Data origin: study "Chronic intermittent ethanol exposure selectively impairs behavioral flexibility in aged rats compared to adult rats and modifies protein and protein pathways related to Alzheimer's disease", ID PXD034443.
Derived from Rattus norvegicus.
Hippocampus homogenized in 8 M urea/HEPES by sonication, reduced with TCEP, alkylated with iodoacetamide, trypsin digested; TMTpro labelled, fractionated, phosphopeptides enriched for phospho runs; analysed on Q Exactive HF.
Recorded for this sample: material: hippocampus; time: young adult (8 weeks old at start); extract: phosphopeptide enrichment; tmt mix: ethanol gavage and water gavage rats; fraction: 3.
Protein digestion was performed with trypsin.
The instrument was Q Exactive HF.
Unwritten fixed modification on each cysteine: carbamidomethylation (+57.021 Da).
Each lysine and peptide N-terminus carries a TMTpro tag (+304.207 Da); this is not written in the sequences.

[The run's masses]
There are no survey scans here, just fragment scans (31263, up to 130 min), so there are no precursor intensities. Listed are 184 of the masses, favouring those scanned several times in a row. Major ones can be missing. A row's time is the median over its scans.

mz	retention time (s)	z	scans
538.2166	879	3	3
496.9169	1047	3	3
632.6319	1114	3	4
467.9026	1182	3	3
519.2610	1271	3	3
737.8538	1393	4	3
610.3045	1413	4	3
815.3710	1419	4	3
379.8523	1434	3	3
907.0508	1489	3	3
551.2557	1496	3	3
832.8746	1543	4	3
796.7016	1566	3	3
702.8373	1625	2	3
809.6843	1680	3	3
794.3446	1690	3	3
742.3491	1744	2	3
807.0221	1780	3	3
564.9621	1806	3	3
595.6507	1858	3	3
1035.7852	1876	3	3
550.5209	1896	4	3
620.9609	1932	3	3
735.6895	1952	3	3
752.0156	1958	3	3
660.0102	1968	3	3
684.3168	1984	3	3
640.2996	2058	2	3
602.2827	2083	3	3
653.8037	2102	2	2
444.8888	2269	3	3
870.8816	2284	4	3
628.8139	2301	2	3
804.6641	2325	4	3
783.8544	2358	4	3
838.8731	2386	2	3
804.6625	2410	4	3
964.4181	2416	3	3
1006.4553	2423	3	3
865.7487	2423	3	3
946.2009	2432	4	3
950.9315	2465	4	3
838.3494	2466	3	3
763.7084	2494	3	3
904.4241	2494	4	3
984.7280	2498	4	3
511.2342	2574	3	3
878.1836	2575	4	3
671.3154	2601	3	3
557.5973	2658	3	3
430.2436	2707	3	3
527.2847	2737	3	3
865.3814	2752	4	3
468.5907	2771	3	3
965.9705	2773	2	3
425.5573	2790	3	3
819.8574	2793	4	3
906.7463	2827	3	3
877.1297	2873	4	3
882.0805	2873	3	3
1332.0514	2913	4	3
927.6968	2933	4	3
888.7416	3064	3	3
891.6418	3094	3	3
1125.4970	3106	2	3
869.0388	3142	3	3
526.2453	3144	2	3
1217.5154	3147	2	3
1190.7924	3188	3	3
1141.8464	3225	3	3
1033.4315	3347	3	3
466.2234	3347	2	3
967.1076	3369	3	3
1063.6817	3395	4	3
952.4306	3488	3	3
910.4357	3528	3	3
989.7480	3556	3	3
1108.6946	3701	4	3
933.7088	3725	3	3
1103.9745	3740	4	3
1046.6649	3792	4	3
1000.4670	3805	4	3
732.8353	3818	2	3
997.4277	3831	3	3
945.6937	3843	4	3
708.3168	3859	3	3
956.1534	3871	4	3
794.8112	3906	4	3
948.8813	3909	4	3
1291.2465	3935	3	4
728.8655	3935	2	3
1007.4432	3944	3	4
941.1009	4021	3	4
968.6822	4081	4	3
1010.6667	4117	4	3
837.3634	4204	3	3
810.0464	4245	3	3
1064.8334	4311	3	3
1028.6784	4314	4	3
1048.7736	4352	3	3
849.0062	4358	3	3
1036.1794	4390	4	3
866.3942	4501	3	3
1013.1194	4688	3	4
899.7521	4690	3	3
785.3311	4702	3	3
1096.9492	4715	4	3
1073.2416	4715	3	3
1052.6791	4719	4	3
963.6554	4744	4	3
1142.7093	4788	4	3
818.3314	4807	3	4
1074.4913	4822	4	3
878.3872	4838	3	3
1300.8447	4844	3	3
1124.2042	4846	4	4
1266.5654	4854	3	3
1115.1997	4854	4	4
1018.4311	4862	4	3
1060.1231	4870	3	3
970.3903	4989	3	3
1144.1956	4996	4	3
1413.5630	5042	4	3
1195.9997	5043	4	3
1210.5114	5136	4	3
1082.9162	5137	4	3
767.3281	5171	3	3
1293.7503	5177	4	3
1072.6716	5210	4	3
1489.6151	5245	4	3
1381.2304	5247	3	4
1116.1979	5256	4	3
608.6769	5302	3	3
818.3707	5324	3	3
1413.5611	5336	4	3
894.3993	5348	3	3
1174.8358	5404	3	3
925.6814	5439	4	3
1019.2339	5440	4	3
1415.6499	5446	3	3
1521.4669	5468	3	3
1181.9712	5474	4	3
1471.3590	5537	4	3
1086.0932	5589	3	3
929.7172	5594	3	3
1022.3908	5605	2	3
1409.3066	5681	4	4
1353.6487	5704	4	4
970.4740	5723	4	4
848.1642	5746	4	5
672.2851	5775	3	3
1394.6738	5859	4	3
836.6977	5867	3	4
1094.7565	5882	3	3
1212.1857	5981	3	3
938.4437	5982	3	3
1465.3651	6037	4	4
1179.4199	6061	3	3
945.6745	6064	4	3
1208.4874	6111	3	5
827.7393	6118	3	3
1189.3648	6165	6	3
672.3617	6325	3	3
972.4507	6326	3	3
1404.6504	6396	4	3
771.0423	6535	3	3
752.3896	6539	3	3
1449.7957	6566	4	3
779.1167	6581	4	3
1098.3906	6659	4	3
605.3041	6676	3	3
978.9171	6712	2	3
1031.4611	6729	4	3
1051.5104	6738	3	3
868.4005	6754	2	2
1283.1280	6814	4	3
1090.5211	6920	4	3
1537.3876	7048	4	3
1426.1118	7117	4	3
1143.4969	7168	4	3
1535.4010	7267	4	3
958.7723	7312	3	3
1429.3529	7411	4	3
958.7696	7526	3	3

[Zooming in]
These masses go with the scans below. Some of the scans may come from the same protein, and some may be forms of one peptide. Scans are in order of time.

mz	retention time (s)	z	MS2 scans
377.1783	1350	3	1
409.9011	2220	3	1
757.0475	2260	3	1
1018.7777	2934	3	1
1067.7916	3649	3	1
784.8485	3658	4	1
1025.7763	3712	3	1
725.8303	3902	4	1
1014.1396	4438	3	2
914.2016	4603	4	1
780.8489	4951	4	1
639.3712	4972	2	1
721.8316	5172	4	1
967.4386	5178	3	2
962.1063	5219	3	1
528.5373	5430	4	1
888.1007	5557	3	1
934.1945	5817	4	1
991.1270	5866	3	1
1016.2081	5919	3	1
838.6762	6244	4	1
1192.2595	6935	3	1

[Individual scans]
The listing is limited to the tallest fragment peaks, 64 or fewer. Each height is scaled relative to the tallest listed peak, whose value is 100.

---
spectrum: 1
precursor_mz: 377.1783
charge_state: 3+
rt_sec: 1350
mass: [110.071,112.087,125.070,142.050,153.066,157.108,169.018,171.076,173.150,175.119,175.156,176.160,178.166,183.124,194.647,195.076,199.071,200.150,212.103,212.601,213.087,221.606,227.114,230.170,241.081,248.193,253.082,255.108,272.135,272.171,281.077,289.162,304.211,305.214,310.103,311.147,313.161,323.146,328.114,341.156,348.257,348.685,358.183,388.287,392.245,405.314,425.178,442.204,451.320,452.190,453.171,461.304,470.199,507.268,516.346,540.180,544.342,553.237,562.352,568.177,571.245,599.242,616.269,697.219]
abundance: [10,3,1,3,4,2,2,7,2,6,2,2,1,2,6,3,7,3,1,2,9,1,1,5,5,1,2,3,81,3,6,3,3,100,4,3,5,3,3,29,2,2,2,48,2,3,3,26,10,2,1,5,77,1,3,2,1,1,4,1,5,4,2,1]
Fragment matches: no assignments
Best hit: no reliable match

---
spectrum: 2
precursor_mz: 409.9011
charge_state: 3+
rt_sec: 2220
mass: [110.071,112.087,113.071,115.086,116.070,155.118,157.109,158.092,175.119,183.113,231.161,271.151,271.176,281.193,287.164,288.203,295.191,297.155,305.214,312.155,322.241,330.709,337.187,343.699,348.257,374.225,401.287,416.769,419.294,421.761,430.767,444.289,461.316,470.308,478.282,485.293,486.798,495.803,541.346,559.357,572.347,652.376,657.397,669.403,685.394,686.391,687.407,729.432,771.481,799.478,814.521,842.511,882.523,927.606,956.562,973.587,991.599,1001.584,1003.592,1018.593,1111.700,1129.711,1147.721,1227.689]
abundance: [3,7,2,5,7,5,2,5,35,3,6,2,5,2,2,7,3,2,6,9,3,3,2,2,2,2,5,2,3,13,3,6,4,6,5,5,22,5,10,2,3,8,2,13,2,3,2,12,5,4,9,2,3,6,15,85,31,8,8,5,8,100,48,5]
Fragment matches:
| m/z | ion |
|---|---|
| 175.119 | y1 +R |
| 288.203 | y2 +I |
| 401.287 | y3 +L |
| 461.316 | b1 +R |
| 231.161 | b1 2+ |
| 295.191 | b2 2+ +Q |
| 330.709 | b3 2+ +A |
| 157.109 | y1-H2O |
| 158.092 | y1-NH3 |
| 271.176 | y2-NH3 |
| 470.308 | y4-H3PO4 |
| 541.346 | y5-H3PO4 |
| 669.403 | y6-H3PO4 |
| 572.347 | b2-NH3 |
| 729.432 | b4-H3PO4 |
| 842.511 | b5-H3PO4 |
| 421.761 | b5-H3PO4 2+ |
| 1227.689 | precursor |
| 112.087 | R-NH3 immonium |
| 305.214 | cleaved tag |
Best hit: RQAS[+79.9663]LIR 99%
Source protein: Similar to RalBP1 associated Eps domain containing protein 2 (RalBP1-interacting protein 2) (Predicted) (Reps2, A6K2P2)

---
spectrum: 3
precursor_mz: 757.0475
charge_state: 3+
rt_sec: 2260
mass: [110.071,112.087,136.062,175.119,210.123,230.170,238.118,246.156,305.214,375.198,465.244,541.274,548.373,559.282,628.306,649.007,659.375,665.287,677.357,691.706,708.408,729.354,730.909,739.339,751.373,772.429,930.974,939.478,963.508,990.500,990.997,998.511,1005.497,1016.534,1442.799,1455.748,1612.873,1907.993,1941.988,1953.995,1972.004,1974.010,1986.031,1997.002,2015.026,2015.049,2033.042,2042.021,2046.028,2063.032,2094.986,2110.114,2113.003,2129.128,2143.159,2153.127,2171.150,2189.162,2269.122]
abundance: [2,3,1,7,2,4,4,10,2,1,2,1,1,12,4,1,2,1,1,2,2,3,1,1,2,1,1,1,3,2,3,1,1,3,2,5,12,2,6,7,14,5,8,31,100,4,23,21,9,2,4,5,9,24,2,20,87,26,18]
Fragment matches:
| m/z | ion |
|---|---|
| 175.119 | y1 +R |
| 246.156 | y2 +A |
| 375.198 | y3 +E |
| 559.282 | y5 +PS |
| 465.244 | b1 +C |
| 628.306 | b2 +Y |
| 729.354 | b3 +T |
| 772.429 | b7 2+ |
| 541.274 | y5-H2O |
| 1442.799 | y10-H3PO4 |
| 1612.873 | b8-H3PO4 |
| 963.508 | b11-H3PO4 2+ |
| 751.373 | precursor-NH3 3+ |
| 2269.122 | precursor |
| 112.087 | R-NH3 immonium |
| 305.214 | cleaved tag |
Best hit: CYTPERKS[+79.9663]PSEAR 95%
Source protein: Microtubule-associated protein 1B (Map1b, P15205)

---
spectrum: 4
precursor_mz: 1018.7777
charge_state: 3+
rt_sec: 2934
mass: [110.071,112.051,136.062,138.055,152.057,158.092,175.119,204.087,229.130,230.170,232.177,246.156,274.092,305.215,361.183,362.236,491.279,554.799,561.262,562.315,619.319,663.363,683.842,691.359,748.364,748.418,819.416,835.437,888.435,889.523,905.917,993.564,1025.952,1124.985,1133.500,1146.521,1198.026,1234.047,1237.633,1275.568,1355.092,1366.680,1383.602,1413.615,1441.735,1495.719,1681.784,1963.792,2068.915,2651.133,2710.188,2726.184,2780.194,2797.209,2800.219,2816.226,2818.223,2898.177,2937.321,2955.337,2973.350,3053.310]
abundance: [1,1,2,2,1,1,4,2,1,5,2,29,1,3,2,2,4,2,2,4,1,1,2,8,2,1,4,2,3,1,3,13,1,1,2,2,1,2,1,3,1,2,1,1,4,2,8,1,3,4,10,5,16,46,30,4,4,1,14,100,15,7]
Fragment matches:
| m/z | ion |
|---|---|
| 175.119 | y1 +R |
| 246.156 | y2 +A |
| 361.183 | y3 +D |
| 561.262 | y5 +AE |
| 993.564 | y6 +K |
| 554.799 | y7 2+ +D |
| 1237.633 | y8 +E |
| 619.319 | y8 2+ |
| 1366.680 | y9 +E |
| 683.842 | y9 2+ |
| 1495.719 | y10 +E |
| 748.364 | y10 2+ |
| 1681.784 | y12 +GE |
| 905.917 | y13 2+ +E |
| 2068.915 | y15 +EE |
| 362.236 | b1 +G |
| 491.279 | b2 +E |
| 562.315 | b3 +A |
| 691.359 | b4 +E |
| 819.416 | b5 +Q |
| 158.092 | y1-NH3 |
| 229.130 | y2-NH3 |
| 1025.952 | y15-H2O 2+ |
| 1133.500 | y17-H3PO4 2+ |
| 1198.026 | y18-H3PO4 2+ |
| 888.435 | b6-H3PO4 |
| 1146.521 | b8-H3PO4 |
| 1275.568 | b9-H3PO4 |
| 1963.792 | b15-H3PO4 |
| 663.363 | a4 |
| 748.418 | int EDKA |
| 305.215 | cleaved tag |
Best hit: GEAEQS[+79.9663]EEEGEEEEDKAEDAR 99%
Source protein: Microtubule-associated protein 1B (Map1b, P15205)

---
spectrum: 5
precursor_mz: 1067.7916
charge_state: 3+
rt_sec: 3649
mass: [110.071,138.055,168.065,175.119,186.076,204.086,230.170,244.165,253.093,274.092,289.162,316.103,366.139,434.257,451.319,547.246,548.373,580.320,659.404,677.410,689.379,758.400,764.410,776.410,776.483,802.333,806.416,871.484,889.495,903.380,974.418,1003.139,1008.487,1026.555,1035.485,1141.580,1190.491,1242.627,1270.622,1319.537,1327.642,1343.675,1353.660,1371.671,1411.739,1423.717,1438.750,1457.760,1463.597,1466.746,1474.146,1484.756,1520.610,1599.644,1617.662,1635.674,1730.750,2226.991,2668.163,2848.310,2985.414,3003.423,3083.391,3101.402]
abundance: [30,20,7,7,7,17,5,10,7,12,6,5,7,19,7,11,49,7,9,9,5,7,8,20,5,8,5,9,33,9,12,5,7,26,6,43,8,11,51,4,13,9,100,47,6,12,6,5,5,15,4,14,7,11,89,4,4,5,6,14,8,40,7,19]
Fragment matches:
| m/z | ion |
|---|---|
| 175.119 | y1 +R |
| 289.162 | y2 +N |
| 547.246 | y4 +EE |
| 434.257 | b1 +E |
| 689.379 | b4 +PAS |
| 776.410 | b5 +S |
| 889.495 | b6 +I |
| 1026.555 | b7 +H |
| 1141.580 | b8 +D |
| 1270.622 | b9 +E |
| 1371.671 | b10 +T |
| 1484.756 | b11 +L |
| 802.333 | y7-H3PO4 |
| 903.380 | y8-H3PO4 |
| 974.418 | y9-H3PO4 |
| 1190.491 | y11-H3PO4 |
| 1319.537 | y12-H3PO4 |
| 1463.597 | y14-H3PO4 |
| 1520.610 | y15-H3PO4 |
| 1617.662 | y16-H3PO4 |
| 1730.750 | y17-H3PO4 |
| 2668.163 | y26-H3PO4 |
| 758.400 | b5-H2O |
| 871.484 | b6-H2O |
| 1353.660 | b10-H2O |
| 1466.746 | b11-H2O |
| 1242.627 | a9 |
| 1343.675 | a10 |
| 253.093 | int HD |
| 110.071 | H immonium |
Best hit: EPASSIHDETLPGGSESEATAS[+79.9663]DEENR at M+2 80%; or EPASSIHDETLPGGSESEAT[+79.9663]ASDEENR at M+2 10%
The site of the modification is ambiguous.
Source protein: Microtubule-associated protein 1B (Map1b, P15205)

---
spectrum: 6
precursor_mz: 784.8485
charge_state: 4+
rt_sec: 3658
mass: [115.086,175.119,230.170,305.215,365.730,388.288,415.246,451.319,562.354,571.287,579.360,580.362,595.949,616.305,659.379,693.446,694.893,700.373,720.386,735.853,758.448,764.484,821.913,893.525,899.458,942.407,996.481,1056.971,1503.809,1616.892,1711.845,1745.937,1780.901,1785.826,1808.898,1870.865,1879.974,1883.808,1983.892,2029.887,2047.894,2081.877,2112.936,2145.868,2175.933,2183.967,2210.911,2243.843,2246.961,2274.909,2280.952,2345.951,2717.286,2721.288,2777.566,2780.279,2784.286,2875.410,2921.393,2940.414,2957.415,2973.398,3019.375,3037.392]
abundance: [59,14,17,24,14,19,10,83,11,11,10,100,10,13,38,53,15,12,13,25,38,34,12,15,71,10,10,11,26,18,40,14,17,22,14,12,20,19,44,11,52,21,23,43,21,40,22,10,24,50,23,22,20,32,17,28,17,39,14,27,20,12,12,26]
Fragment matches:
| m/z | ion |
|---|---|
| 451.319 | y1 +K |
| 580.362 | y2 +E |
| 693.446 | y3 +L |
| 764.484 | y4 +A |
| 893.525 | y5 +E |
| 1870.865 | y13 |
| 2280.952 | y17 |
| 2243.843 | b16 |
| 562.354 | y2-H2O |
| 659.379 | b3-H3PO4 |
| 758.448 | b4-H3PO4 |
| 415.246 | b5-H3PO4 2+ |
| 996.481 | b6-H3PO4 |
| 1883.808 | b14-H3PO4 |
| 942.407 | b14-H3PO4 2+ |
| 2145.868 | b16-H3PO4 |
| 2274.909 | b17-H3PO4 |
| 2345.951 | b18-H3PO4 |
| 305.215 | cleaved tag |
Best hit: RES[+79.9663]VAS[+79.9663]GDDRAEEDM[+15.9949]DEALEK 99%
Source protein: Microtubule-associated protein 1B (Map1b, P15205)

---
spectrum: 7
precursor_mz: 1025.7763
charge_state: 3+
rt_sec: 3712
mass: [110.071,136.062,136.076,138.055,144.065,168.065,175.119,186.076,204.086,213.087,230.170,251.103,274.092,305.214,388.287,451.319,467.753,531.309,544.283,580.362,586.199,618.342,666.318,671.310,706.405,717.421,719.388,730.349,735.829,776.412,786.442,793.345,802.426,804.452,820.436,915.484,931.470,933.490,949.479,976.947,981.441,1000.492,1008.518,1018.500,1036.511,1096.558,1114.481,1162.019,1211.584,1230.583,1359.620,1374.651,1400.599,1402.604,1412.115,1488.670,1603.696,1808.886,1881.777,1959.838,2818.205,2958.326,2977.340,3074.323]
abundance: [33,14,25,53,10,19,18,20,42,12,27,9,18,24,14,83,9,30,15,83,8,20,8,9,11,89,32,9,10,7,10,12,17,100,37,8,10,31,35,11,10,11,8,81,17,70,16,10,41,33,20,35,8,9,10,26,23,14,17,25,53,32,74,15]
Fragment matches:
| m/z | ion |
|---|---|
| 451.319 | y1 +K |
| 580.362 | y2 +E |
| 717.421 | y3 +H |
| 804.452 | y4 +S |
| 933.490 | y5 +E |
| 1096.558 | y6 +Y |
| 1211.584 | y7 +D |
| 1374.651 | y8 +Y |
| 1959.838 | y13 |
| 531.309 | b2 +PE |
| 618.342 | b3 +S |
| 719.388 | b4 +T |
| 820.436 | b5 +T |
| 949.479 | b6 +E |
| 786.442 | y4-H2O |
| 915.484 | y5-H2O |
| 802.426 | b5-H2O |
| 931.470 | b6-H2O |
| 1018.500 | b7-H3PO4 |
| 1230.583 | b9-H3PO4 |
| 1359.620 | b10-H3PO4 |
| 1488.670 | b11-H3PO4 |
| 1603.696 | b12-H3PO4 |
| 1881.777 | b14-H3PO4 |
| 213.087 | int PD |
| 586.199 | int PDEED |
| 110.071 | H immonium |
| 136.076 | Y immonium |
| 305.214 | cleaved tag |
Best hit: PESTTES[+79.9663]PDEEDYDYESHEK 99%
Source protein: Microtubule-associated protein 1B (Map1b, P15205)

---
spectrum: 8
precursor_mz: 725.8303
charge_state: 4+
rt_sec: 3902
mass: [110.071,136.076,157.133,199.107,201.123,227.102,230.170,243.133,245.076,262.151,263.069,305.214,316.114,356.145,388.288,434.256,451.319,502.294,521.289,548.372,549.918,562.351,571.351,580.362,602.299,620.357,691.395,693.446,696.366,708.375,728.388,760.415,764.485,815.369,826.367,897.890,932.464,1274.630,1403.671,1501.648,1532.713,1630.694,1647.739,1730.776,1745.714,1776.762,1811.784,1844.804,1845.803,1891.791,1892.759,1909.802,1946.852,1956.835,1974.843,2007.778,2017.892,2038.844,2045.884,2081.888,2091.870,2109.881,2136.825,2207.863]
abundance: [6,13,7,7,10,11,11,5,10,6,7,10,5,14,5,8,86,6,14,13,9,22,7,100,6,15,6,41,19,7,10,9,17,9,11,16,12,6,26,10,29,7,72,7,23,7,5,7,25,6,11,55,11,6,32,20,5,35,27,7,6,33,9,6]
Compared with scan 6, the neutral mass is about 236.07 Da lighter. The peaks in common include scan 6's y1, y2, y3 and y4. Shifted by that mass: scan 6's b16 to 2007.778 (b15 here).
Fragment matches:
| m/z | ion |
|---|---|
| 451.319 | y1 +K |
| 580.362 | y2 +E |
| 693.446 | y3 +L |
| 764.485 | y4 +A |
| 434.256 | b1 +E |
| 521.289 | b2 +S |
| 620.357 | b3 +V |
| 691.395 | b4 +A |
| 1501.648 | b11 |
| 1630.694 | b12 +E |
| 1745.714 | b13 +D |
| 1892.759 | b14 +M[+15.9949] |
| 2007.778 | b15 +D |
| 2136.825 | b16 +E |
| 2207.863 | b17 +A |
| 562.351 | y2-H2O |
| 760.415 | b5-H3PO4 |
| 932.464 | b7-H3PO4 |
| 602.299 | b9-H3PO4 2+ |
| 1274.630 | b10-H3PO4 |
| 1403.671 | b11-H3PO4 |
| 1532.713 | b12-H3PO4 |
| 1647.739 | b13-H3PO4 |
| 897.890 | b14-H3PO4 2+ |
| 1909.802 | b15-H3PO4 |
| 2038.844 | b16-H3PO4 |
| 2109.881 | b17-H3PO4 |
| 243.133 | int LE |
| 245.076 | int ED |
| 263.069 | int DM[+15.9949] |
| 316.114 | int DEA |
| 305.214 | cleaved tag |
Best hit: ESVAS[+79.9663]GDDRAEEDM[+15.9949]DEALEK 99%
Source protein: Microtubule-associated protein 1B (Map1b, P15205)

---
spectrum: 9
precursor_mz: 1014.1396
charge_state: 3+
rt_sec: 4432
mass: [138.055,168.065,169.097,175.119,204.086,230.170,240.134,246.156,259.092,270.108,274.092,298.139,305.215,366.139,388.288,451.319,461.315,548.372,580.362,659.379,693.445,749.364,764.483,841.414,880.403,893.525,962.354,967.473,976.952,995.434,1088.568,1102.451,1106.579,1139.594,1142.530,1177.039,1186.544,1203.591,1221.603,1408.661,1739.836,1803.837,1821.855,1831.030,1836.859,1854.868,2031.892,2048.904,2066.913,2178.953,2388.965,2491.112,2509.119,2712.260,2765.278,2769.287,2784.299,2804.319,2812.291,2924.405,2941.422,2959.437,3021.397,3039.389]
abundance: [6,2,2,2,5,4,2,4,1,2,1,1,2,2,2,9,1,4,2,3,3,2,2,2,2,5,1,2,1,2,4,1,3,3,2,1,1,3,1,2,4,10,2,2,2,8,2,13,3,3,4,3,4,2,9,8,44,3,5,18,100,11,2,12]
Compared with scan 6, this peptide measures about 95.97 Da lighter. Shared peaks include that scan's y1, y2, y3, y4 and y5.
Fragment matches:
| m/z | ion |
|---|---|
| 451.319 | y1 +K |
| 580.362 | y2 +E |
| 693.445 | y3 +L |
| 764.483 | y4 +A |
| 893.525 | y5 +E |
| 1139.594 | y7 +MD |
| 1739.836 | y12 |
| 1854.868 | y13 +D |
| 1142.530 | y18 2+ |
| 461.315 | b1 +R |
| 1186.544 | b8 |
| 1836.859 | y13-H2O |
| 1177.039 | y19-H3PO4 2+ |
| 659.379 | b3-H3PO4 |
| 1088.568 | b8-H3PO4 |
| 1203.591 | b9-H3PO4 |
| 1803.837 | b14-H3PO4 |
| 2178.953 | b17-H3PO4 |
| 305.215 | cleaved tag |
Best hit: RES[+79.9663]VASGDDRAEEDMDEALEK 85%; or RESVAS[+79.9663]GDDRAEEDMDEALEK 15%
The site of the modification is ambiguous.
Source protein: Microtubule-associated protein 1B (Map1b, P15205)

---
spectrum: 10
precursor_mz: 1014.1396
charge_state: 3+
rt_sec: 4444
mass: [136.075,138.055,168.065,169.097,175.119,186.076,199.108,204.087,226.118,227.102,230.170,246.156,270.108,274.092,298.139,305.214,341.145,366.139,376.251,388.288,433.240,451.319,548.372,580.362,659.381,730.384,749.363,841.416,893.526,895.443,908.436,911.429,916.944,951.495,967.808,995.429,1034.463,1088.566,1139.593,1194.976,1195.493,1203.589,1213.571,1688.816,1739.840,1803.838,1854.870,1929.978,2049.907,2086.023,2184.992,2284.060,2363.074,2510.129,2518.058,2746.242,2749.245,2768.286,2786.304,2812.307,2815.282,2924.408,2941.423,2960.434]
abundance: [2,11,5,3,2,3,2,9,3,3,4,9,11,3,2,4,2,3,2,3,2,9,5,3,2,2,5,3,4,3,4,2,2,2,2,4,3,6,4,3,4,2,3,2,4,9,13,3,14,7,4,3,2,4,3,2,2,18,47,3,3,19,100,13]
Same precursor as scan 9 and at about the same time. The peaks in common include scan 9's y1, y2, y5, y7, y12 and y13.
Fragment matches:
| m/z | ion |
|---|---|
| 451.319 | y1 +K |
| 580.362 | y2 +E |
| 893.526 | y5 +EAL |
| 1139.593 | y7 +MD |
| 1739.840 | y12 |
| 1854.870 | y13 +D |
| 2184.992 | y17 |
| 2284.060 | y18 +V |
| 659.381 | b3-H3PO4 |
| 1088.566 | b8-H3PO4 |
| 1203.589 | b9-H3PO4 |
| 1688.816 | b13-H3PO4 |
| 1803.838 | b14-H3PO4 |
| 2049.907 | b16-H3PO4 |
| 2363.074 | b19-H3PO4 |
| 305.214 | cleaved tag |
Best hit: RES[+79.9663]VASGDDRAEEDMDEALEK 75%; or RESVAS[+79.9663]GDDRAEEDMDEALEK 15%
The site of the modification is ambiguous.
Source protein: Microtubule-associated protein 1B (Map1b, P15205)

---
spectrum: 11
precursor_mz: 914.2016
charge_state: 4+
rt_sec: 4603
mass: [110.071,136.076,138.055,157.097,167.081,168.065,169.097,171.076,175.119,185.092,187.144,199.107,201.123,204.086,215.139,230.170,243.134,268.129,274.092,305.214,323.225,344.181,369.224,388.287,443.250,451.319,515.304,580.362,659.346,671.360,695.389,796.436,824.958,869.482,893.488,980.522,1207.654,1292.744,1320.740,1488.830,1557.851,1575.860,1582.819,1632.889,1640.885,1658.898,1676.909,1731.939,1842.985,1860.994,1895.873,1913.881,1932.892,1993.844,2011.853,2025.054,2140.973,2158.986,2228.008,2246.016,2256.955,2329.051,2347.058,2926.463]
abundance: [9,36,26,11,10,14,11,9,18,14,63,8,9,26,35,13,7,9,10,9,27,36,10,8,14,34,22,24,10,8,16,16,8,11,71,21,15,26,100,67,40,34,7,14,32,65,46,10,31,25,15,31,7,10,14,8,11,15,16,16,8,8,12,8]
Fragment matches:
| m/z | ion |
|---|---|
| 451.319 | y1 +K |
| 580.362 | y2 +E |
| 695.389 | y3 +D |
| 796.436 | y4 +T |
| 893.488 | y5 +P |
| 980.522 | y6 +S |
| 1658.898 | b14-H3PO4 |
| 2025.054 | b18-H3PO4 |
| 110.071 | H immonium |
| 136.076 | Y immonium |
| 305.214 | cleaved tag |
Best hit: TLEVVS[+79.9663]PSQSVTGSAGHTPYYQSPTDEK 80%
Source protein: Microtubule-associated protein 1B (Map1b, P15205), if the peptide is right

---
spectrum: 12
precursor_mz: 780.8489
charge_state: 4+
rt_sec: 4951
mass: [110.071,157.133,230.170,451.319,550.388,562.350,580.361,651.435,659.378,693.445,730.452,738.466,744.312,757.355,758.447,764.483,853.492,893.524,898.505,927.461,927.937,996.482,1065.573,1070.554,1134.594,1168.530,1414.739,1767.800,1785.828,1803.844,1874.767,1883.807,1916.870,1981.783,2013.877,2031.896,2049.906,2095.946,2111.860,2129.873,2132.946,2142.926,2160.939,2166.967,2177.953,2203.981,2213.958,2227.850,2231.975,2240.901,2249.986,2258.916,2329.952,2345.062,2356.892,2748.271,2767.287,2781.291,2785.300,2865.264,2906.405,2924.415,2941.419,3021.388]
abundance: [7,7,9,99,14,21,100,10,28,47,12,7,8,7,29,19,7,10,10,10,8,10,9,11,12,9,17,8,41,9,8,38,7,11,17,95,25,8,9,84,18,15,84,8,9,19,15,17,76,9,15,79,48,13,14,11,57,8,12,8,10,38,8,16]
Compared with scan 9, this peptide measures about 79.97 Da heavier. Shared peaks include that scan's y1, y2, y3, y4 and y5.
Fragment matches:
| m/z | ion |
|---|---|
| 451.319 | y1 +K |
| 580.361 | y2 +E |
| 693.445 | y3 +L |
| 764.483 | y4 +A |
| 893.524 | y5 +E |
| 927.937 | y13 2+ |
| 757.355 | b3 +RES[+79.9663] |
| 927.461 | b5 +VA |
| 1981.783 | b14 |
| 2227.850 | b16 +MD |
| 2356.892 | b17 +E |
| 562.350 | y2-H2O |
| 2095.946 | y16-H3PO4 |
| 2166.967 | y17-H3PO4 |
| 659.378 | b3-H3PO4 |
| 758.447 | b4-H3PO4 |
| 996.482 | b6-H3PO4 |
| 1168.530 | b8-H3PO4 |
| 1883.807 | b14-H3PO4 |
| 2129.873 | b16-H3PO4 |
| 2258.916 | b17-H3PO4 |
| 2329.952 | b18-H3PO4 |
Best hit: RES[+79.9663]VAS[+79.9663]GDDRAEEDMDEALEK 99%
Source protein: Microtubule-associated protein 1B (Map1b, P15205)

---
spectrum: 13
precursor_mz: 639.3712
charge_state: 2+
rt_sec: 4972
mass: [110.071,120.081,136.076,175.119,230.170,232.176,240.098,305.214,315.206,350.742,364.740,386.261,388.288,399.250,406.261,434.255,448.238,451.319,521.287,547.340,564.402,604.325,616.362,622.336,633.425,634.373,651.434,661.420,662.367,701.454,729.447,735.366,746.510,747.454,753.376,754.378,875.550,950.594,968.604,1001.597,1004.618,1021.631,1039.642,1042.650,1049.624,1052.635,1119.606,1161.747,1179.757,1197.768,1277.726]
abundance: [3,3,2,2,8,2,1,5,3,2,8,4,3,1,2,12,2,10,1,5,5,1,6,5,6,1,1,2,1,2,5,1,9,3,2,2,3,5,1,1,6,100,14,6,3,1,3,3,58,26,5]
Fragment matches: no assignments
Best hit: no confident match

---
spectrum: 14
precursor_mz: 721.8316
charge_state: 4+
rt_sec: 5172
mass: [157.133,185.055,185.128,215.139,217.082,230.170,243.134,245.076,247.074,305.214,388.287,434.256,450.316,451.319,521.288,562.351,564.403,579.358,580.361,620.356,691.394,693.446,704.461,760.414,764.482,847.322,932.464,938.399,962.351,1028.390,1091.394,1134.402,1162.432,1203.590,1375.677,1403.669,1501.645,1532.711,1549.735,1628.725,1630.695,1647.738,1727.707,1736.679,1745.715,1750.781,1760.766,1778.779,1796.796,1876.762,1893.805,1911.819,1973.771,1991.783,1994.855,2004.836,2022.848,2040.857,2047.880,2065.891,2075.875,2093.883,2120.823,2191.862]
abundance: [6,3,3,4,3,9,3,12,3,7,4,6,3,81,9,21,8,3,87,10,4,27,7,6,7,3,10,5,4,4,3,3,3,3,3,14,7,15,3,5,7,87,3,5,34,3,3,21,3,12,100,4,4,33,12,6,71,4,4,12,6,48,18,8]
Relative to scan 8, the neutral mass is about 15.99 Da lighter. Shared peaks include scan 8's b4, b11, b12, b13, y1, y2, y3 and y4. Moved by the same mass: scan 8's b14 to 1876.762, b15 to 1991.783, b16 to 2120.823, b17 to 2191.862.
Fragment matches:
| m/z | ion |
|---|---|
| 451.319 | y1 +K |
| 580.361 | y2 +E |
| 693.446 | y3 +L |
| 764.482 | y4 +A |
| 434.256 | b1 +E |
| 521.288 | b2 +S |
| 620.356 | b3 +V |
| 691.394 | b4 +A |
| 1501.645 | b11 |
| 1630.695 | b12 +E |
| 1745.715 | b13 +D |
| 1876.762 | b14 +M |
| 1991.783 | b15 +D |
| 2120.823 | b16 +E |
| 2191.862 | b17 +A |
| 562.351 | y2-H2O |
| 760.414 | b5-H3PO4 |
| 932.464 | b7-H3PO4 |
| 1203.590 | b9-H3PO4 |
| 1403.669 | b11-H3PO4 |
| 1532.711 | b12-H3PO4 |
| 1647.738 | b13-H3PO4 |
| 1727.707 | b13-H2O |
| 1778.779 | b14-H3PO4 |
| 1893.805 | b15-H3PO4 |
| 1973.771 | b15-H2O |
| 2022.848 | b16-H3PO4 |
| 2093.883 | b17-H3PO4 |
| 157.133 | int AL-CO |
| 185.128 | int AL |
| 215.139 | int LE-CO |
| 217.082 | int ED-CO |
| 243.134 | int LE |
| 245.076 | int ED |
| 247.074 | int DM |
| 305.214 | cleaved tag |
Best hit: ESVAS[+79.9663]GDDRAEEDMDEALEK 99%
Source protein: Microtubule-associated protein 1B (Map1b, P15205)

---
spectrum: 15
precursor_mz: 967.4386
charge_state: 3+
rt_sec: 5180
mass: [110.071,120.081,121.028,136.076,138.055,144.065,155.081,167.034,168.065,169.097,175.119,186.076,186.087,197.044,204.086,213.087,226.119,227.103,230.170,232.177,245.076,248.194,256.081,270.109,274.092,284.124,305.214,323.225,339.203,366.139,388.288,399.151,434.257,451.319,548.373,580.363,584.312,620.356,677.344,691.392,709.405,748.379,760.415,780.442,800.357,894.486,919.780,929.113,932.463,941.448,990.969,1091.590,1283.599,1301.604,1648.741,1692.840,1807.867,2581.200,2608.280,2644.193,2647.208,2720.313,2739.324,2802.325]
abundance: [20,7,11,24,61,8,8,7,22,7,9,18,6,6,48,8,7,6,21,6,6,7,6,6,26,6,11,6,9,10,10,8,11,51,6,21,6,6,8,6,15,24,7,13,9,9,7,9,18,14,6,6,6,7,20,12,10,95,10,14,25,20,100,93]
Same neutral mass as scan 8, at another charge, but 21 min later. The peaks in common include that scan's b1, b3, b4, y1 and y2.
Fragment matches:
| m/z | ion |
|---|---|
| 451.319 | y1 +K |
| 580.363 | y2 +E |
| 434.257 | b1 +E |
| 620.356 | b3 +SV |
| 691.392 | b4 +A |
| 1091.590 | y7-CH4SO |
| 760.415 | b5-H3PO4 |
| 932.463 | b7-H3PO4 |
| 305.214 | cleaved tag |
Best hit: ESVAS[+79.9663]GDDRAEEDM[+15.9949]DEALEK 90%
Source protein: Microtubule-associated protein 1B (Map1b, P15205)

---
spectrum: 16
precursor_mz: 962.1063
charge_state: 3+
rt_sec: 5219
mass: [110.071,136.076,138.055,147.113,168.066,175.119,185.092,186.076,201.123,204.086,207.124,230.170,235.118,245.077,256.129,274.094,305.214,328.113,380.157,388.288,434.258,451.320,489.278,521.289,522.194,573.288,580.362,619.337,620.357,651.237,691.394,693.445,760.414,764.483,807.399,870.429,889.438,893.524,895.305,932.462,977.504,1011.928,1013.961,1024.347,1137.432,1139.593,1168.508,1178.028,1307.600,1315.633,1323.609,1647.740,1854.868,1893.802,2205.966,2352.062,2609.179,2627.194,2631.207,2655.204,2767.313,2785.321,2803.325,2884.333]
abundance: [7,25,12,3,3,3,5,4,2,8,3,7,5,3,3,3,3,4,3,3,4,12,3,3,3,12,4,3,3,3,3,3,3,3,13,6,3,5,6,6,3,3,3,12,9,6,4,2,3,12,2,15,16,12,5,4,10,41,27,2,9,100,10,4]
The same neutral mass as scan 14, at another charge. Recurring here: scan 14's b1, b2, b3, b4, y1, y2, y3 and y4.
Fragment matches:
| m/z | ion |
|---|---|
| 451.320 | y1 +K |
| 580.362 | y2 +E |
| 693.445 | y3 +L |
| 764.483 | y4 +A |
| 893.524 | y5 +E |
| 1139.593 | y7 +MD |
| 870.429 | y12 2+ |
| 1854.868 | y13 +D |
| 1013.961 | y15 2+ +GD |
| 434.258 | b1 +E |
| 521.289 | b2 +S |
| 620.357 | b3 +V |
| 691.394 | b4 +A |
| 760.414 | b5-H3PO4 |
| 932.462 | b7-H3PO4 |
| 1647.740 | b13-H3PO4 |
| 1893.802 | b15-H3PO4 |
| 1011.928 | b16-H3PO4 2+ |
| 1168.508 | b19-H3PO4 2+ |
| 305.214 | cleaved tag |
Best hit: ESVAS[+79.9663]GDDRAEEDMDEALEK 99%
Source protein: Microtubule-associated protein 1B (Map1b, P15205)

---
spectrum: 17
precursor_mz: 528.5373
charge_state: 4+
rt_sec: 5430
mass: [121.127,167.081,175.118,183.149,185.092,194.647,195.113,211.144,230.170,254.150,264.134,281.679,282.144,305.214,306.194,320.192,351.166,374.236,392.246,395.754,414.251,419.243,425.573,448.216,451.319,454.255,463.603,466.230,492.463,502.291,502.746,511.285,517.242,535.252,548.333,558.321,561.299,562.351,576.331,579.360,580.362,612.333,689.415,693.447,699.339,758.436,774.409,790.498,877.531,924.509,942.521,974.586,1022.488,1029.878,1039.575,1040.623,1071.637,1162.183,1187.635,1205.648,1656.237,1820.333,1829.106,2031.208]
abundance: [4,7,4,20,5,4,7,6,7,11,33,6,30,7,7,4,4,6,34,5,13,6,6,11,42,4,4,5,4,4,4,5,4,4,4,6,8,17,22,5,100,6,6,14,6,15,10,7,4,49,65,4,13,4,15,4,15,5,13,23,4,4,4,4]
Fragment matches:
| m/z | ion |
|---|---|
| 451.319 | y1 +K |
| 580.362 | y2 +E |
| 693.447 | y3 +I |
| 790.498 | y4 +P |
| 395.754 | y4 2+ |
| 877.531 | y5 +S |
| 974.586 | y6 +P |
| 1071.637 | y7 +P |
| 392.246 | b1 +S |
| 576.331 | b3 +PS |
| 689.415 | b4 +L |
| 562.351 | y2-H2O |
| 281.679 | y2-H2O 2+ |
| 558.321 | b3-H2O |
| 758.436 | b5-H3PO4 |
| 942.521 | b7-H3PO4 |
| 1022.488 | b7-H2O |
| 1039.575 | b8-H3PO4 |
| 548.333 | a3 |
| 167.081 | int PS-H2O |
| 183.149 | int PI-CO |
| 185.092 | int PS |
| 195.113 | int PP |
| 211.144 | int PI |
| 264.134 | int PSP-H2O |
| 282.144 | int PSP |
| 466.230 | int PSPPS |
| 305.214 | cleaved tag |
Best hit: SPSLS[+79.9663]PSPPSPIEK 95%
Source protein: Microtubule-associated protein 1B (Map1b, P15205)

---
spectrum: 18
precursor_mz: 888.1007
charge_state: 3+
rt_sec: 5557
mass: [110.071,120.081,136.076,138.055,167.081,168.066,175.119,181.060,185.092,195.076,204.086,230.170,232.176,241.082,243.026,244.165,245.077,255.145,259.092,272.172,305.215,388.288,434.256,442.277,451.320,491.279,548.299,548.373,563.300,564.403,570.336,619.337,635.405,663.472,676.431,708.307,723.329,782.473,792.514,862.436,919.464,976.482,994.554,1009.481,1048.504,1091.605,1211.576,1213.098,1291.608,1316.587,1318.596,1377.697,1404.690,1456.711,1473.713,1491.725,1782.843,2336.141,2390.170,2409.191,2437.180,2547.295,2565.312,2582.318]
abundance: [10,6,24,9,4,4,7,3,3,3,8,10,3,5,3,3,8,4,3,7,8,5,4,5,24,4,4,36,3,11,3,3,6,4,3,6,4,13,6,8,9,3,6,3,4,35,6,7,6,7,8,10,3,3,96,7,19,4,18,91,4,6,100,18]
Fragment matches:
| m/z | ion |
|---|---|
| 451.320 | y1 +K |
| 548.373 | y2 +P |
| 635.405 | y3 +S |
| 782.473 | y4 +F |
| 994.554 | y6 +PD |
| 1091.605 | y7 +P |
| 434.256 | b1 +E |
| 563.300 | b2 +E |
| 723.329 | b3 +C |
| 976.482 | b5 +PR |
| 1291.608 | b8 +PMS |
| 1404.690 | b9 +I |
| 1473.713 | b10-H3PO4 |
| 1782.843 | b13-H3PO4 |
| 120.081 | F immonium |
| 305.215 | cleaved tag |
Best hit: EECPRPMSIS[+79.9663]PPDFSPK 99%
Source protein: Microtubule-associated protein 1B (Map1b, P15205)

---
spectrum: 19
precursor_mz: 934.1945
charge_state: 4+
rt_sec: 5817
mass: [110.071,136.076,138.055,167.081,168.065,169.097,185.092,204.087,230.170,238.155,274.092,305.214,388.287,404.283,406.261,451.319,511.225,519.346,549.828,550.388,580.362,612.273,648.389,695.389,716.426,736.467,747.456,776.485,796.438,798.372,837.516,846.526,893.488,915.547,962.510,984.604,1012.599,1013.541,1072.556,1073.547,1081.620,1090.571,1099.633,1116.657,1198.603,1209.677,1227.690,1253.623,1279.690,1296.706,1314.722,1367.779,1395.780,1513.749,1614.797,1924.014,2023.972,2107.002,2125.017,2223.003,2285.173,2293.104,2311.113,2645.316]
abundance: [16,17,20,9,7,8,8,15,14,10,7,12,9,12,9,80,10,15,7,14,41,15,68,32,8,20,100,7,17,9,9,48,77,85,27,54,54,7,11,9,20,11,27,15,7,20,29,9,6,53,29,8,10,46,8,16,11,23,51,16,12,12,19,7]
Fragment matches:
| m/z | ion |
|---|---|
| 451.319 | y1 +K |
| 580.362 | y2 +E |
| 695.389 | y3 +D |
| 796.438 | y4 +T |
| 893.488 | y5 +P |
| 2223.003 | y17 |
| 406.261 | b1 +T |
| 519.346 | b2 +L |
| 648.389 | b3 +E |
| 747.456 | b4 +V |
| 846.526 | b5 +V |
| 962.510 | y6-H3PO4 |
| 1090.571 | y7-H3PO4 |
| 1253.623 | y8-H3PO4 |
| 1513.749 | y10-H3PO4 |
| 1614.797 | y11-H3PO4 |
| 2023.972 | y16-H3PO4 |
| 2125.017 | y17-H3PO4 |
| 2311.113 | y19-H3PO4 |
| 915.547 | b6-H3PO4 |
| 1012.599 | b7-H3PO4 |
| 1099.633 | b8-H3PO4 |
| 1227.690 | b9-H3PO4 |
| 1314.722 | b10-H3PO4 |
| 1924.014 | b17-H3PO4 |
| 2285.173 | b20-H3PO4 |
| 167.081 | int PS-H2O |
| 185.092 | int PS |
| 110.071 | H immonium |
| 136.076 | Y immonium |
| 305.214 | cleaved tag |
Best hit: TLEVVS[+79.9663]PSQSVTGSAGHTPYYQS[+79.9663]PTDEK 95%
Source protein: Microtubule-associated protein 1B (Map1b, P15205)

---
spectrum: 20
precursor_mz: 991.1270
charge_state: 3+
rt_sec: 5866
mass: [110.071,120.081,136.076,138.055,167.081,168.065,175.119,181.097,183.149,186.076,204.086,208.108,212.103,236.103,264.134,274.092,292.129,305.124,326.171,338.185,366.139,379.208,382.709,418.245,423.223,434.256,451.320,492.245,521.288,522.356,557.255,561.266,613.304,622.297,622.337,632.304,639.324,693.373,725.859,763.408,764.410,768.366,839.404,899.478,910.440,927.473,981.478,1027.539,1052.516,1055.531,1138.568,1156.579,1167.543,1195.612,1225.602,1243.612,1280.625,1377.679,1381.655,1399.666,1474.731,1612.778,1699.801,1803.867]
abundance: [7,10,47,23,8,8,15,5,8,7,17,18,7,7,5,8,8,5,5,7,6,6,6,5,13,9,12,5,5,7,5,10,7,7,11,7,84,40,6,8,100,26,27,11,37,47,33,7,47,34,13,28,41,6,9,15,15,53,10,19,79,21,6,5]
Fragment matches:
| m/z | ion |
|---|---|
| 175.119 | y1 +R |
| 379.208 | y3 +GF |
| 639.324 | y5 +PY |
| 768.366 | y6 +E |
| 839.404 | y7 +A |
| 910.440 | y8 +A |
| 981.478 | y9 +A |
| 1052.516 | y10 +A |
| 1167.543 | y11 +D |
| 1280.625 | y12 +I |
| 1377.679 | y13 +P |
| 1474.731 | y14 +P |
| 434.256 | b1 +E |
| 521.288 | b2 +S |
| 622.337 | b3 +T |
| 693.373 | b4 +A |
| 764.410 | b5 +A |
| 927.473 | b6 +Y |
| 1055.531 | b7 +Q |
| 1156.579 | b8 +T |
| 1243.612 | b9 +S |
| 622.297 | y5-NH3 |
| 632.304 | y12-NH3 2+ |
| 1138.568 | b8-H2O |
| 1225.602 | b9-H2O |
| 1399.666 | b11-H3PO4 |
| 899.478 | a6 |
| 1027.539 | a7 |
| 264.134 | int YQ-CO |
| 292.129 | int YQ |
| 326.171 | int PID |
| 423.223 | int PPID |
| 120.081 | F immonium |
| 136.076 | Y immonium |
Best hit: ESTAAYQTSSS[+79.9663]PPIDAAAAEPYGFR 80%; or ESTAAYQTSS[+79.9663]SPPIDAAAAEPYGFR 10%
The site of the modification is ambiguous.
Source protein: Microtubule-associated protein 1B (Map1b, P15205)

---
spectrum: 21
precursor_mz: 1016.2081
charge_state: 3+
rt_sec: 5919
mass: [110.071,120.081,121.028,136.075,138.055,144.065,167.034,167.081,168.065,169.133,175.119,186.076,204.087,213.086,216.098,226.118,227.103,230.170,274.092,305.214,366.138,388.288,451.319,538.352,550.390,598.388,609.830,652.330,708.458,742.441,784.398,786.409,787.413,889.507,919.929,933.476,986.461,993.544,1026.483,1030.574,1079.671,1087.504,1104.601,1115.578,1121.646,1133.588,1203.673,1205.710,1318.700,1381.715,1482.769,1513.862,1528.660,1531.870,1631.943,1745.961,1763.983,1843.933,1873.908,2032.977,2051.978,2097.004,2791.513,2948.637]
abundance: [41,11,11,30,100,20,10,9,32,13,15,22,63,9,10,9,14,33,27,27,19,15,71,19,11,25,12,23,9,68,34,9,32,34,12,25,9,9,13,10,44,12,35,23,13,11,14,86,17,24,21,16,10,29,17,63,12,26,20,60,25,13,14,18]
Fragment matches:
| m/z | ion |
|---|---|
| 451.319 | y1 +K |
| 598.388 | y2 +F |
| 742.441 | y4 +GS |
| 889.507 | y5 +F |
| 1104.601 | y7 +SQ |
| 1203.673 | y8 +V |
| 1318.700 | y9 +D |
| 1079.671 | b5 |
| 1843.933 | b12 |
| 1205.710 | b7-H3PO4 |
| 1531.870 | b10-H3PO4 |
| 1745.961 | b12-H3PO4 |
| 1030.574 | b15-H3PO4 2+ |
| 120.081 | F immonium |
| 305.214 | cleaved tag |
Best hit: KLGGDGS[+79.9663]PTQVDVSQFGSFK 95%
Source protein: Microtubule-associated protein 1B (Map1b, P15205)

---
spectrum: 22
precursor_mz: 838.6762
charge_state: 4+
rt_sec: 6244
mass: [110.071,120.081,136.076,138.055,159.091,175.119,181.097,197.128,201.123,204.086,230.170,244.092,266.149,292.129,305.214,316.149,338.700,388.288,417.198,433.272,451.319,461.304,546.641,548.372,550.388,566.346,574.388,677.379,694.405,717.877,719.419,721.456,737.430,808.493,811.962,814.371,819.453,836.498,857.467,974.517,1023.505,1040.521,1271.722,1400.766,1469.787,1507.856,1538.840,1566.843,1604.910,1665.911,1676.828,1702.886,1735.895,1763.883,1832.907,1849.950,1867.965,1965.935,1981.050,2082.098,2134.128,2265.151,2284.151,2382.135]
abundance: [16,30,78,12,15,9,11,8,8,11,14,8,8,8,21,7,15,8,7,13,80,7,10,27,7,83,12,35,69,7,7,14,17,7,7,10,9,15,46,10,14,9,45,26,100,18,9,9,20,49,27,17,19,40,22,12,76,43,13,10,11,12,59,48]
Fragment matches:
| m/z | ion |
|---|---|
| 451.319 | y1 +K |
| 566.346 | y2 +D |
| 694.405 | y3 +Q |
| 857.467 | y4 +Y |
| 433.272 | b1 +Q |
| 1271.722 | b6 |
| 1400.766 | b7 +E |
| 1763.883 | b10 +S[+79.9663]PV |
| 1965.935 | b12 +SD |
| 2382.135 | b16 |
| 677.379 | y3-NH3 |
| 338.700 | y3-H2O 2+ |
| 1469.787 | b8-H3PO4 |
| 1566.843 | b9-H3PO4 |
| 1665.911 | b10-H3PO4 |
| 1832.907 | b11-H2O |
| 1867.965 | b12-H3PO4 |
| 1981.050 | b13-H3PO4 |
| 2082.098 | b14-H3PO4 |
| 2284.151 | b16-H3PO4 |
| 1735.895 | a10 |
| 197.128 | int PV |
| 244.092 | int QD |
| 292.129 | int YQ |
| 316.149 | int SDL |
| 417.198 | int SDLT |
| 120.081 | F immonium |
| 136.076 | Y immonium |
| 305.214 | cleaved tag |
Best hit: QGFSDKES[+79.9663]PVSDLTSDLYQDK 95%
Source protein: Microtubule-associated protein 1B (Map1b, P15205)

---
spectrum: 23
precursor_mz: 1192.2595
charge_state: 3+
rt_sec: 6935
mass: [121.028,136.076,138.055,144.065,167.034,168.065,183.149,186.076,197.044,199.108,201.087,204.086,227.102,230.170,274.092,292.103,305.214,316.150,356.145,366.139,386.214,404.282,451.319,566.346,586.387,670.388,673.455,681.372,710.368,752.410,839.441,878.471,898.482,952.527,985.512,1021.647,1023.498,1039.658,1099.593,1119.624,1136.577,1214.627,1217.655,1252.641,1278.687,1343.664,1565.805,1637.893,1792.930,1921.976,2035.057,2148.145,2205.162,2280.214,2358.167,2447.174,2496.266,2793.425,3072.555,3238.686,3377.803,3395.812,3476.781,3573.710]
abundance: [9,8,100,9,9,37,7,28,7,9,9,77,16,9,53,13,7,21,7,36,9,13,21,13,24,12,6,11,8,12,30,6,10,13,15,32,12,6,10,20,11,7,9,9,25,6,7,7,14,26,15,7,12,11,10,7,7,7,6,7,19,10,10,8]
Fragment matches:
| m/z | ion |
|---|---|
| 451.319 | y1 +K |
| 566.346 | y2 +D |
| 681.372 | y3 +D |
| 752.410 | y4 +A |
| 839.441 | y5 +S |
| 952.527 | y6 +L |
| 1099.593 | y7 +F |
| 1214.627 | y8 +D |
| 1343.664 | y9 +E |
| 2358.167 | y19 |
| 404.282 | b1 +V |
| 2793.425 | y23-H3PO4 |
| 586.387 | b3-H3PO4 |
| 1119.624 | b7-H3PO4 |
| 136.076 | Y immonium |
| 305.214 | cleaved tag |
Best hit: VLS[+79.9663]PLRS[+79.9663]PPLIGSESAYEDFLSADDK 40%; or VLS[+79.9663]PLRSPPLIGSES[+79.9663]AYEDFLSADDK 30%; or VLS[+79.9663]PLRSPPLIGS[+79.9663]ESAYEDFLSADDK 25%
The site of the modification is ambiguous.
Source protein: Microtubule-associated protein 1B (Map1b, P15205)

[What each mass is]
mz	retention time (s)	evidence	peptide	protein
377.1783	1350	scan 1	not assigned	-
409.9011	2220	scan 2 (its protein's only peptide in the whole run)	RQAS[+79.9663]LIR	Reps2 (rests on one peptide)
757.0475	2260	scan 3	CYTPERKS[+79.9663]PSEAR	Map1b
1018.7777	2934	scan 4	GEAEQS[+79.9663]EEEGEEEEDKAEDAR	Map1b
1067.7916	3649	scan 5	EPASSIHDETLPGGSESEATAS[+79.9663]DEENR at M+2 (site uncertain)	Map1b
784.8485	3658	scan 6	RES[+79.9663]VAS[+79.9663]GDDRAEEDM[+15.9949]DEALEK	Map1b
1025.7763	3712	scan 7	PESTTES[+79.9663]PDEEDYDYESHEK	Map1b
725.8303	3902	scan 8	ESVAS[+79.9663]GDDRAEEDM[+15.9949]DEALEK	Map1b
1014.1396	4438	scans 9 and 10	RES[+79.9663]VASGDDRAEEDMDEALEK (site uncertain)	Map1b
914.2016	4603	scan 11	TLEVVS[+79.9663]PSQSVTGSAGHTPYYQSPTDEK (uncertain)	Map1b, if the peptide is right
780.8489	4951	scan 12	RES[+79.9663]VAS[+79.9663]GDDRAEEDMDEALEK	Map1b
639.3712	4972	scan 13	not assigned	-
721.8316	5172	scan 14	ESVAS[+79.9663]GDDRAEEDMDEALEK	Map1b
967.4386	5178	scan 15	ESVAS[+79.9663]GDDRAEEDM[+15.9949]DEALEK	Map1b
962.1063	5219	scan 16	ESVAS[+79.9663]GDDRAEEDMDEALEK	Map1b
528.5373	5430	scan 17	SPSLS[+79.9663]PSPPSPIEK	Map1b
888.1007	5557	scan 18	EECPRPMSIS[+79.9663]PPDFSPK	Map1b
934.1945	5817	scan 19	TLEVVS[+79.9663]PSQSVTGSAGHTPYYQS[+79.9663]PTDEK	Map1b
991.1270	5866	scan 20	ESTAAYQTSSS[+79.9663]PPIDAAAAEPYGFR (site uncertain)	Map1b
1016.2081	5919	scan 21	KLGGDGS[+79.9663]PTQVDVSQFGSFK	Map1b
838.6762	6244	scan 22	QGFSDKES[+79.9663]PVSDLTSDLYQDK	Map1b
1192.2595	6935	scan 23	VLS[+79.9663]PLRS[+79.9663]PPLIGSESAYEDFLSADDK (site uncertain)	Map1b

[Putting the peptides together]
- Scans 3, 4, 5, 6, 7, 8, 9, 10, 12, 14, 15, 16, 17, 18, 19, 20, 21, 22 and 23: 13 peptides of Microtubule-associated protein 1B (Map1b, P15205). These scans cover residues 983-1024, 1074-1100, 1248-1261, 1310-1337, 1387-1412, 1429-1449, 1488-1507, 1604-1620, 1802-1826, 1868-1887 and 2058-2070 of its 2461 residues. Scan 11 may belong here too.